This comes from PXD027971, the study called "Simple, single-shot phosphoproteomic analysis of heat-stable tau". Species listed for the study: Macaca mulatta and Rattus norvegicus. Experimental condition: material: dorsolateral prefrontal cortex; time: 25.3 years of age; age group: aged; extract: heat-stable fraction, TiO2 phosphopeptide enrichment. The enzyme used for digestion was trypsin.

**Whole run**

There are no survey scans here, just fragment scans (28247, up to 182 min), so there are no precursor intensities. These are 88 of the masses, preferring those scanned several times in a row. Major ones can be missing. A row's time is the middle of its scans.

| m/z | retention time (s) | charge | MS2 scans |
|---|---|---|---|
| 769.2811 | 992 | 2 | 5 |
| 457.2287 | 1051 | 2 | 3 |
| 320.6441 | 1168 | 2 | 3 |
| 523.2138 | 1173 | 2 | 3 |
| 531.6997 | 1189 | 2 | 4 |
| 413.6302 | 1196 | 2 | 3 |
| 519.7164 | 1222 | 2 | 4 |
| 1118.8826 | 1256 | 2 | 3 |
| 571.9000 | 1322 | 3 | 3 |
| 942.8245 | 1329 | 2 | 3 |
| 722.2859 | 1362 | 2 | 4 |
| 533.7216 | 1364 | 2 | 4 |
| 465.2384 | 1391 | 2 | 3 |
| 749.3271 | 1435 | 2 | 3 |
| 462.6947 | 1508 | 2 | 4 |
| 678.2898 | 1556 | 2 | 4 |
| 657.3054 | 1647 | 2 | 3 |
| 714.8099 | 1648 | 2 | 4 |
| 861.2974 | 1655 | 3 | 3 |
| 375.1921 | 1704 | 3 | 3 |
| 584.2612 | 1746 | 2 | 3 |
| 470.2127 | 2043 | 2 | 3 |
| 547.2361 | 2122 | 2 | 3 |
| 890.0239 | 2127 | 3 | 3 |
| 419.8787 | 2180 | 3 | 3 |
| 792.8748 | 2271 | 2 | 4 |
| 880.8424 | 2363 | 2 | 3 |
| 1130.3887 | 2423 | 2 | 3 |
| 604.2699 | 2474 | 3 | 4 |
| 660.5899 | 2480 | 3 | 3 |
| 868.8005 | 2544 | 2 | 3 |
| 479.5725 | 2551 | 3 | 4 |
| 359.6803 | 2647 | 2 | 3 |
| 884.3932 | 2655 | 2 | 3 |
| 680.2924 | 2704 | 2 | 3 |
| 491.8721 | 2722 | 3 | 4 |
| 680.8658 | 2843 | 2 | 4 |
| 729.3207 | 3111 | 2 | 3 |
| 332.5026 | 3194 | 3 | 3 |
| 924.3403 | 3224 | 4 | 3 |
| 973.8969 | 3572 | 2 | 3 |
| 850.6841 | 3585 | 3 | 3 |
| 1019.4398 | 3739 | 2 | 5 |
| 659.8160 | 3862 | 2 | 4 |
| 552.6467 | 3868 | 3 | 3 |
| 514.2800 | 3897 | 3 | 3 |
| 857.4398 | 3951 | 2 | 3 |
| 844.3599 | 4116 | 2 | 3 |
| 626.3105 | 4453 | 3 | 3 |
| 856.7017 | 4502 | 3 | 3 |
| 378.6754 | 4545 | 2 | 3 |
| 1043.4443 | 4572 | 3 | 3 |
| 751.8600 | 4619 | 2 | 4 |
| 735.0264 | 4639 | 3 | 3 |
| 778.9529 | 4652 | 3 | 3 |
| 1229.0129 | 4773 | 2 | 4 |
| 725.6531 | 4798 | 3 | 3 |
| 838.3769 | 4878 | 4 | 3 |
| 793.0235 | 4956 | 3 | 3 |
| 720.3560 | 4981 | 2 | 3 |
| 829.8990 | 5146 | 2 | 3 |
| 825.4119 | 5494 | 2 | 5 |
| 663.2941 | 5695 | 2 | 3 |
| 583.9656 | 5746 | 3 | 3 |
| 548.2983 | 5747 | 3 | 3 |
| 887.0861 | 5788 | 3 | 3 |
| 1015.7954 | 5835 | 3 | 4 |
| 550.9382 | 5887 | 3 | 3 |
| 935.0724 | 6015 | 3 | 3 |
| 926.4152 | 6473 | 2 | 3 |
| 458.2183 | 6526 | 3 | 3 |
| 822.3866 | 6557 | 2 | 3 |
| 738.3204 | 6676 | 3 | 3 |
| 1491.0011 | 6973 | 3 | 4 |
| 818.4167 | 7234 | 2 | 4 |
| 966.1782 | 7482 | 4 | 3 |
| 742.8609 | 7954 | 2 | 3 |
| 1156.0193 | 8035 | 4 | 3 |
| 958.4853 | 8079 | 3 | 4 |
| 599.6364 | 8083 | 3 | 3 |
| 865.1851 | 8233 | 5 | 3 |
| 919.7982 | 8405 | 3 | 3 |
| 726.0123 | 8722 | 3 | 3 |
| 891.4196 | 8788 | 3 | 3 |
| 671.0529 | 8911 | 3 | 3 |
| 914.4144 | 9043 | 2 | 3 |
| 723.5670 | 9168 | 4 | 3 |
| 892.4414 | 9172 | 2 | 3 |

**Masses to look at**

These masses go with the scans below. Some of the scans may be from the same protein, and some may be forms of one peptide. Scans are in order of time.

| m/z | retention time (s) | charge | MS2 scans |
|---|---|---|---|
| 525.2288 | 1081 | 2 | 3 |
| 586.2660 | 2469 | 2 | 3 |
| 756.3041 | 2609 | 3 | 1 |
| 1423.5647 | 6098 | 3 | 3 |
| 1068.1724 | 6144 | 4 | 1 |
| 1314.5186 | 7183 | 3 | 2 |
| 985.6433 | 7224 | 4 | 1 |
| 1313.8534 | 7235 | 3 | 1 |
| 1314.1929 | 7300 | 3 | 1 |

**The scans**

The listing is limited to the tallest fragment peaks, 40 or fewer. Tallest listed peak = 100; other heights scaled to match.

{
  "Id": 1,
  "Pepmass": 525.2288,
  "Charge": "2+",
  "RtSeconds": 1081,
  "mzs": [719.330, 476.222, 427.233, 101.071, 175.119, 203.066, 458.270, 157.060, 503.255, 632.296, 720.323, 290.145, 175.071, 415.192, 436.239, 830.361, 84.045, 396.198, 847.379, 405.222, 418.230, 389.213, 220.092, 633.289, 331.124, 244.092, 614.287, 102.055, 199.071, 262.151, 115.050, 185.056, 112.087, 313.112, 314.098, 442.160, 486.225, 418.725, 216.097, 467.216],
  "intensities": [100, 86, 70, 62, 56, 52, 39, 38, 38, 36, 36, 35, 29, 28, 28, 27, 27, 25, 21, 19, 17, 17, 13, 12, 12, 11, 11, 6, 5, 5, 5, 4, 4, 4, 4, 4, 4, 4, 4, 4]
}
Matched peaks: no ion series assigned
Best hit: unknown

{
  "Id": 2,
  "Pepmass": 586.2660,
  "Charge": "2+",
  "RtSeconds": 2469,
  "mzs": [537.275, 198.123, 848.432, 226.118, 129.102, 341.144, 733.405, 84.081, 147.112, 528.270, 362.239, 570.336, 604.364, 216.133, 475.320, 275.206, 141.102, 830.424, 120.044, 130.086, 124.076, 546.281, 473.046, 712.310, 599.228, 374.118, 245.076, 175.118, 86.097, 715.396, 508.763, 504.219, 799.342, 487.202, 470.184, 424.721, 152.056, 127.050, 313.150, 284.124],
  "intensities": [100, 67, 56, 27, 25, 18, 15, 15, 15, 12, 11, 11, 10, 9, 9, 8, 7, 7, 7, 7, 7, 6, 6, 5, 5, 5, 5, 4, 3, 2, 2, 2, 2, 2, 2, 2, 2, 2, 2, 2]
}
Matched peaks: 147.112: y1 +K, 275.206: y2 +K, 362.239: y3 +S, 475.320: y4 +L, 604.364: y5 +E, 733.405: y6 +E, 848.432: y7 +D, 424.721: y7 2+, 129.102: y1-H2O, 130.086: y1-NH3, 715.396: y6-H2O, 830.424: y7-H2O, 508.763: y9-H3PO4 2+, 127.050: b2-H3PO4, 226.118: b3-H3PO4, 341.144: b4-H3PO4, 470.184: b5-H3PO4, 599.228: b6-H3PO4, 712.310: b7-H3PO4, 799.342: b8-H3PO4, 537.275: prec-H3PO4 2+, 198.123: int SK-H2O, 216.133: int SK, 245.076: int DE, 374.118: int DEE, 487.202: int DEEL, 84.081: Imm-K-NH3, 86.097: Imm-L/I
Best hit: GS[Phospho]VDEELSKK
Probability correct: 99%

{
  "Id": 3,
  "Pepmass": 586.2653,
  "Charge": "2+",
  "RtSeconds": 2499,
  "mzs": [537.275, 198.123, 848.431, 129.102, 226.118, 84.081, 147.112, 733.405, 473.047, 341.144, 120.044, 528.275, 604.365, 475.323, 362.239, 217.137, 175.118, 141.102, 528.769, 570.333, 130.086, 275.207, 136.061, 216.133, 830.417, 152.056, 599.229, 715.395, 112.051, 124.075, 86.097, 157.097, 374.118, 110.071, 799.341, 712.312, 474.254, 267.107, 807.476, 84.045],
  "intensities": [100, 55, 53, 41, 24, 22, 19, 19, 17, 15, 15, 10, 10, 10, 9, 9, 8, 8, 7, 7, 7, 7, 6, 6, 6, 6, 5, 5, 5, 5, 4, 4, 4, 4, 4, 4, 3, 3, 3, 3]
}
The same precursor as scan 2. The peaks in common include scan 2's y1, y2, y3, y4, y5, y6 and y7.
Matched peaks: 147.112: y1 +K, 275.207: y2 +K, 362.239: y3 +S, 475.323: y4 +L, 604.365: y5 +E, 733.405: y6 +E, 848.431: y7 +D, 474.254: y8 2+ +V, 129.102: y1-H2O, 130.086: y1-NH3, 715.395: y6-H2O, 830.417: y7-H2O, 226.118: b3-H3PO4, 341.144: b4-H3PO4, 599.229: b6-H3PO4, 712.312: b7-H3PO4, 799.341: b8-H3PO4, 537.275: prec-H3PO4 2+, 198.123: int SK-H2O, 216.133: int SK, 374.118: int DEE, 84.045: Imm-E-H2O, 84.081: Imm-K-NH3, 86.097: Imm-L/I
Best hit: GS[Phospho]VDEELSKK
Probability correct: 99%

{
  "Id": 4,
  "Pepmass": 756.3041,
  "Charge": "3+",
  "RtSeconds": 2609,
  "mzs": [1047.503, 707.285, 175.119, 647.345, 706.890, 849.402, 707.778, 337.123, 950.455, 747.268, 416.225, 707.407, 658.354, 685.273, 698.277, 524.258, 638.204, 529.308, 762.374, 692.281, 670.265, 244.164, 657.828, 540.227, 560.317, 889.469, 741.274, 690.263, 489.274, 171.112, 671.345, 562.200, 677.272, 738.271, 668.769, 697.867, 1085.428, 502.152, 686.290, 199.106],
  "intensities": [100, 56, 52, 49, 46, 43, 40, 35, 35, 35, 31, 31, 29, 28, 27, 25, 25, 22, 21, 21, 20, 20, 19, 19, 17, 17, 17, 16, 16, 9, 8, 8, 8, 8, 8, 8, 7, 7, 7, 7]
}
Matched peaks: 175.119: y1 +R, 489.274: y4 +SVQ, 560.317: y5 +A, 647.345: y6 +S, 762.374: y7 +D, 849.402: y8 +S, 950.455: y9 +T, 1047.503: y10 +P, 524.258: y10 2+, 690.263: b7-H3PO4
Best hit: M[Oxidation]S[Phospho]PM[Oxidation]GTASGSNSPTSDSASVQR
Probability correct: 50%
Other possibilities: M[Oxidation]SPM[Oxidation]GTASGSNS[Phospho]PTSDSASVQR (confidence 20%); M[Oxidation]SPM[Oxidation]GTASGS[Phospho]NSPTSDSASVQR (confidence 10%); M[Oxidation]SPM[Oxidation]GT[Phospho]ASGSNSPTSDSASVQR (confidence 5%); none of these (confidence 15%)

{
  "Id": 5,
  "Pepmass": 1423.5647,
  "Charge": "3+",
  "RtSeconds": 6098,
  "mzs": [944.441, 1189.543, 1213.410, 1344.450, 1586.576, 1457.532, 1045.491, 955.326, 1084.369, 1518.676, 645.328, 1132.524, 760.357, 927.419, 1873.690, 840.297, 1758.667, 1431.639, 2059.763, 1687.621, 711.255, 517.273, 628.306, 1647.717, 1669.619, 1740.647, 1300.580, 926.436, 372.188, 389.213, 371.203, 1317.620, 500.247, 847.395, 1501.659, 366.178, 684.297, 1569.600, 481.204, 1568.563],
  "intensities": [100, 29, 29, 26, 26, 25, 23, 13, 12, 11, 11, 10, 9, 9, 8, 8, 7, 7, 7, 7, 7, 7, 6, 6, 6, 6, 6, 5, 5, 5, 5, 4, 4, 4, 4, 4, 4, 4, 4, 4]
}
Matched peaks: 389.213: y3 +QNK, 517.273: y4 +Q, 645.328: y5 +Q, 760.357: y6 +D, 847.395: y7 +S, 944.441: y8 +P, 1045.491: y9 +T, 1132.524: y10 +S, 1189.543: y11 +G, 1431.639: y13 +NQ, 1518.676: y14 +S, 1647.717: y15 +E, 366.178: b3 +DLH, 481.204: b4 +D, 711.255: b6 +DD, 840.297: b7 +E, 955.326: b8 +D, 1084.369: b9 +E, 1213.410: b10 +E, 1344.450: b11 +M, 1457.532: b12 +L, 1586.576: b13 +E, 1687.621: b14 +T, 1758.667: b15 +A, 1873.690: b16 +D, 2059.763: b18 +GE, 371.203: y3-H2O, 372.188: y3-NH3, 500.247: y4-NH3, 628.306: y5-NH3, 926.436: y8-H2O, 927.419: y8-NH3, 1300.580: y12-NH3, 1501.659: y14-NH3, 1568.563: b13-H2O, 1669.619: b14-H2O, 1740.647: b15-H2O, 684.297: int PSDQQQ
Best hit: DLHDDDEDEEMLETADGESMNTEESNQGSTPSDQQQNK
Probability correct: 99%

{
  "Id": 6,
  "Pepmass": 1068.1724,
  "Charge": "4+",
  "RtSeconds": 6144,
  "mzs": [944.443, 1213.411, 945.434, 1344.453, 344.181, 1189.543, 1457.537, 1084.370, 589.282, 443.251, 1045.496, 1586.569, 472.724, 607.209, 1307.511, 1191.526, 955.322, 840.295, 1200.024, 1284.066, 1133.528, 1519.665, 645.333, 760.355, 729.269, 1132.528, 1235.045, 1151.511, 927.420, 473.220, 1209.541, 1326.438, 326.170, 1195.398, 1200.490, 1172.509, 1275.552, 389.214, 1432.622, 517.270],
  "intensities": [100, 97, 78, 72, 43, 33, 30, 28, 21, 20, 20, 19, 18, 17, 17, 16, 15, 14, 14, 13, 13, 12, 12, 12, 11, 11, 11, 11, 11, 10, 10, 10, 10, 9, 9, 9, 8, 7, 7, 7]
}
Relative to scan 5, the neutral mass is about 0.99 Da heavier. The peaks in common include that scan's y3, y4, y5, y6, y8, y9, y10 and y11. Shifted by that mass: scan 5's y13 to 1432.622, y14 to 1519.665.
Matched peaks: 389.214: y3 +QNK, 517.270: y4 +Q, 645.333: y5 +Q, 760.355: y6 +D, 944.443: y8 +PS, 472.724: y8 2+, 1045.496: y9 +T, 1132.528: y10 +S, 1189.543: y11 +G, 1432.622: y13 +N[Deamidated]Q, 1519.665: y14 +S, 840.295: b7, 955.322: b8 +D, 1084.370: b9 +E, 1213.411: b10 +E, 607.209: b10 2+, 1344.453: b11 +M, 1457.537: b12 +L, 729.269: b12 2+, 1586.569: b13 +E, 927.420: y8-NH3, 1172.509: y11-NH3, 1195.398: b10-H2O, 1326.438: b11-H2O, 326.170: int LET-H2O, 344.181: int LET, 1133.528: y10 isotope
Best hit: DLHDDDEDEEMLETADGESMNTEESN[Deamidated]QGSTPSDQQQNK
Probability correct: 50%
Other possibilities: DLHDDDEDEEMLETADGESMNTEESNQ[Deamidated]GSTPSDQQQNK (confidence 20%); DLHDDDEDEEMLETADGESMNTEESNQGSTPSDQQQNK at M+1 (confidence 10%); none of these (confidence 20%)

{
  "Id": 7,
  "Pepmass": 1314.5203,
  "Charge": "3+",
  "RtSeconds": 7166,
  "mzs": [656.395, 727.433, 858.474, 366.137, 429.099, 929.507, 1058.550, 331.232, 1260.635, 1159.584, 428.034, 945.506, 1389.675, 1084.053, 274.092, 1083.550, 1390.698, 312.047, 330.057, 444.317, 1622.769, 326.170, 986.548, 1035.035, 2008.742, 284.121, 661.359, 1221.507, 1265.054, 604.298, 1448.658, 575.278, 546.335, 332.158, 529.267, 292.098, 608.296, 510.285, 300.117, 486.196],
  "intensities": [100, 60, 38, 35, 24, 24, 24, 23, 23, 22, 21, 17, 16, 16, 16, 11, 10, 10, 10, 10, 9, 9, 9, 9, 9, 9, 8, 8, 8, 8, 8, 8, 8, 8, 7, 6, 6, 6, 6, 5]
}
Matched peaks: 331.232: y3 +LAK, 444.317: y4 +I, 656.395: y6 +PD, 727.433: y7 +A, 858.474: y8 +M, 929.507: y9 +A, 1058.550: y10 +E, 1159.584: y11 +T, 1260.635: y12 +T, 1389.675: y13 +E, 284.121: int APD, 326.170: int PDI
Best hit: IDEPST[Phospho]PYHSM[Oxidation]MGDDEDAC[Carbamidomethyl]SDTETTEAMAPDILAK at M+2
Probability correct: 30%
Other possibilities: IDEPS[Phospho]TPYHSM[Oxidation]MGDDEDAC[Carbamidomethyl]SDTETTEAMAPDILAK at M+2 (confidence 15%); IDEPS[Phospho]TPYHSMM[Oxidation]GDDEDAC[Carbamidomethyl]SDTETTEAMAPDILAK at M+2 (confidence 15%); IDEPSTPYHSM[Oxidation]MGDDEDAC[Carbamidomethyl]S[Phospho]DTETTEAMAPDILAK at M+2 (confidence 10%); none of these (confidence 30%)

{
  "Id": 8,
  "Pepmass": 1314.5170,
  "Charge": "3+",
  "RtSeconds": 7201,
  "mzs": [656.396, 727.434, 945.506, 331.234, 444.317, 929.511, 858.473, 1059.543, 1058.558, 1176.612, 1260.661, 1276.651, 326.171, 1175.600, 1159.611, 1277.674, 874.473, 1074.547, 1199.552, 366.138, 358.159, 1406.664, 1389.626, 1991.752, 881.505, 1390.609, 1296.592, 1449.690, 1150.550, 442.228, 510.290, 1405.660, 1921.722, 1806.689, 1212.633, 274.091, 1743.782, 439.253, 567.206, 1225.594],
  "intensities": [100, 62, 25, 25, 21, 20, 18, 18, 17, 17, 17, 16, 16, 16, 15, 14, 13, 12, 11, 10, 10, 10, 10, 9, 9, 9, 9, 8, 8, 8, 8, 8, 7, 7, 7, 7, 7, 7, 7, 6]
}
Matched peaks: 331.234: y3 +LAK, 444.317: y4 +I, 656.396: y6 +PD, 727.434: y7 +A, 874.473: y8 +M[Oxidation], 945.506: y9 +A, 1074.547: y10 +E, 1175.600: y11 +T, 1276.651: y12 +T, 358.159: b3 +IDE, 881.505: y9-CH4SO, 326.171: int PDI, 439.253: int PDIL, 510.290: int PDILA, 1176.612: y11 isotope
Best hit: IDEPST[Phospho]PYHSMMGDDEDAC[Carbamidomethyl]SDTETTEAM[Oxidation]APDILAK at M+2
Probability correct: 20%
Other possibilities: IDEPSTPYHSMMGDDEDAC[Carbamidomethyl]S[Phospho]DTETTEAM[Oxidation]APDILAK at M+2 (confidence 20%); IDEPSTPYHSM[Oxidation]MGDDEDAC[Carbamidomethyl]S[Phospho]DTETTEAMAPDILAK at M+2 (confidence 10%); IDEPSTPYHSMM[Oxidation]GDDEDAC[Carbamidomethyl]S[Phospho]DTETTEAMAPDILAK at M+2 (confidence 10%); none of these (confidence 40%)

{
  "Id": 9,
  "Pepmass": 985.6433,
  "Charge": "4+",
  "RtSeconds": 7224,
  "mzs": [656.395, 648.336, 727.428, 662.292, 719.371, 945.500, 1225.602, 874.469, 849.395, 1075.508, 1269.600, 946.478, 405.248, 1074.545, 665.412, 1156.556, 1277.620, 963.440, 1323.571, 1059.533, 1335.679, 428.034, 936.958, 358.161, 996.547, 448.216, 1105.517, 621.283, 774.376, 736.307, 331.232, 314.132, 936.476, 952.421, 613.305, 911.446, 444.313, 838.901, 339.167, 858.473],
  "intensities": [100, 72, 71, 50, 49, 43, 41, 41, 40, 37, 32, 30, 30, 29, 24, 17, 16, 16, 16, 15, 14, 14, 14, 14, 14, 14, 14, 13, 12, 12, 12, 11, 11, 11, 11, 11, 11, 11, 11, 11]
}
Matched peaks: 331.232: y3 +LAK, 444.313: y4 +I, 656.395: y6 +PD, 727.428: y7 +A, 874.469: y8 +M[Oxidation], 945.500: y9 +A, 1074.545: y10 +E, 358.161: b3 +IDE, 314.132: int EPS
Best hit: IDEPST[Phospho]PYHSMMGDDEDAC[Carbamidomethyl]SDTETTEAM[Oxidation]APDILAK
Probability correct: 20%
Other possibilities: IDEPSTPYHS[Phospho]MMGDDEDAC[Carbamidomethyl]SDTETTEAM[Oxidation]APDILAK (confidence 10%); IDEPS[Phospho]TPYHSMMGDDEDAC[Carbamidomethyl]SDTETTEAM[Oxidation]APDILAK (confidence 10%); IDEPSTPYHSMMGDDEDAC[Carbamidomethyl]S[Phospho]DTETTEAM[Oxidation]APDILAK (confidence 5%); none of these (confidence 55%)

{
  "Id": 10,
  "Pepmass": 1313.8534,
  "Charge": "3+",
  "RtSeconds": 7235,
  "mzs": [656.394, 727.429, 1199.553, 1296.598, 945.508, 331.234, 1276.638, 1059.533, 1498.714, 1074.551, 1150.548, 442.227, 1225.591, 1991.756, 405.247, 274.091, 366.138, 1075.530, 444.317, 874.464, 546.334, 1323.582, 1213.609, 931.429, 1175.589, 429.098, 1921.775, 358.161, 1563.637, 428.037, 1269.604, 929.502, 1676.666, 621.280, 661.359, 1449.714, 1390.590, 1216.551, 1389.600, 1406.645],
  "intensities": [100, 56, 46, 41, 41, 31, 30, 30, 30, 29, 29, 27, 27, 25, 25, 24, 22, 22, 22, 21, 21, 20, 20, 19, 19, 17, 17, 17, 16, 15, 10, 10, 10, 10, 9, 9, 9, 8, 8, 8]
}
Matched peaks: 331.234: y3 +LAK, 444.317: y4 +I, 656.394: y6 +PD, 727.429: y7 +A, 874.464: y8 +M[Oxidation], 945.508: y9 +A, 1074.551: y10 +E, 1175.589: y11 +T, 1276.638: y12 +T, 358.161: b3 +IDE, 1389.600: b12, 1676.666: b15 +GDD, 1991.756: b18 +EDA
Best hit: IDEPSTPYHSMMGDDEDAC[Carbamidomethyl]S[Phospho]DTETTEAM[Oxidation]APDILAK
Probability correct: 50%
Other possibilities: IDEPSTPYHSMMGDDEDAC[Carbamidomethyl]SDT[Phospho]ETTEAM[Oxidation]APDILAK (confidence 20%); IDEPST[Phospho]PYHSMMGDDEDAC[Carbamidomethyl]SDTETTEAM[Oxidation]APDILAK (confidence 10%); none of these (confidence 20%)

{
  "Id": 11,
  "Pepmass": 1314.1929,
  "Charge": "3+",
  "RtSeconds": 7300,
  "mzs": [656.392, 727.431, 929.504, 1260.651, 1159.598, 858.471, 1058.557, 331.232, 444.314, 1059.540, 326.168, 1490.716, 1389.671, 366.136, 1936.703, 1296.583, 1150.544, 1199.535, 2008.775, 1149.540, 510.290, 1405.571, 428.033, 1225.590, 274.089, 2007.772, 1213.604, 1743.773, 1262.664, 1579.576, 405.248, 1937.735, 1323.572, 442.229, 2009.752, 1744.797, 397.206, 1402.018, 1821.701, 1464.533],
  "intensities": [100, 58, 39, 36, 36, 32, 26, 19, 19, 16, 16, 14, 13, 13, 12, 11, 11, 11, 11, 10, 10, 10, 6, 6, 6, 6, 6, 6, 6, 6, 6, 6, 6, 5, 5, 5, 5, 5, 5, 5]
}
Matched peaks: 331.232: y3 +LAK, 444.314: y4 +I, 656.392: y6 +PD, 727.431: y7 +A, 858.471: y8 +M, 929.504: y9 +A, 1058.557: y10 +E, 1159.598: y11 +T, 1260.651: y12 +T, 1389.671: y13 +E, 1490.716: y14 +T, 1405.571: b12, 1821.701: b16, 1936.703: b17 +D, 2007.772: b18 +A, 326.168: int PDI, 397.206: int APDI, 510.290: int PDILA, 2008.775: b18 isotope
Best hit: IDEPSTPYHSM[Oxidation]MGDDEDAC[Carbamidomethyl]S[Phospho]DTETTEAMAPDILAK at M+1
Probability correct: 35%
Other possibilities: IDEPSTPYHSMM[Oxidation]GDDEDAC[Carbamidomethyl]S[Phospho]DTETTEAMAPDILAK at M+1 (confidence 35%); IDEP[Oxidation]STPYHSMMGDDEDAC[Carbamidomethyl]S[Phospho]DTETTEAMAPDILAK at M+1 (confidence 5%); IDEPSTP[Oxidation]YHSMMGDDEDAC[Carbamidomethyl]S[Phospho]DTETTEAMAPDILAK at M+1 (confidence 5%); none of these (confidence 20%)

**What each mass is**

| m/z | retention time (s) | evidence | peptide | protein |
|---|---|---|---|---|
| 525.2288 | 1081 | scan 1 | not assigned | - |
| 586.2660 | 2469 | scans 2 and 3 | GS[Phospho]VDEELSKK | PPP1R2 |
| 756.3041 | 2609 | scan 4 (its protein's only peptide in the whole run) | M[Oxidation]S[Phospho]PM[Oxidation]GTASGSNSPTSDSASVQR (site uncertain) | Zfand5 (rests on one peptide) |
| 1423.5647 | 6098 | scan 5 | DLHDDDEDEEMLETADGESMNTEESNQGSTPSDQQQNK | PPP1R2 |
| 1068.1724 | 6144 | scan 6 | DLHDDDEDEEMLETADGESMNTEESN[Deamidated]QGSTPSDQQQNK (modification uncertain) | PPP1R2 |
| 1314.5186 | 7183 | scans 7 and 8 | IDEPST[Phospho]PYHSM[Oxidation]MGDDEDAC[Carbamidomethyl]SDTETTEAMAPDILAK at M+2 (only a guess) | PPP1R2, if the peptide is right |
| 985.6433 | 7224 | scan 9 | IDEPST[Phospho]PYHSMMGDDEDAC[Carbamidomethyl]SDTETTEAM[Oxidation]APDILAK (only a guess) | PPP1R2, if the peptide is right |
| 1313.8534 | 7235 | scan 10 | IDEPSTPYHSMMGDDEDAC[Carbamidomethyl]S[Phospho]DTETTEAM[Oxidation]APDILAK (uncertain) | PPP1R2, if the peptide is right |
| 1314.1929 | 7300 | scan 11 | IDEPSTPYHSM[Oxidation]MGDDEDAC[Carbamidomethyl]S[Phospho]DTETTEAMAPDILAK at M+1 (site uncertain) | PPP1R2 |

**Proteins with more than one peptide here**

- Scans 2, 3, 5, 6 and 11: 3 peptides of Protein phosphatase 1 regulatory inhibitor subunit 2 (PPP1R2, F6T1H7). These scans cover residues 34-43, 68-102 and 164-201 of its 205 residues. Scans 7, 8, 9 and 10 may belong here too.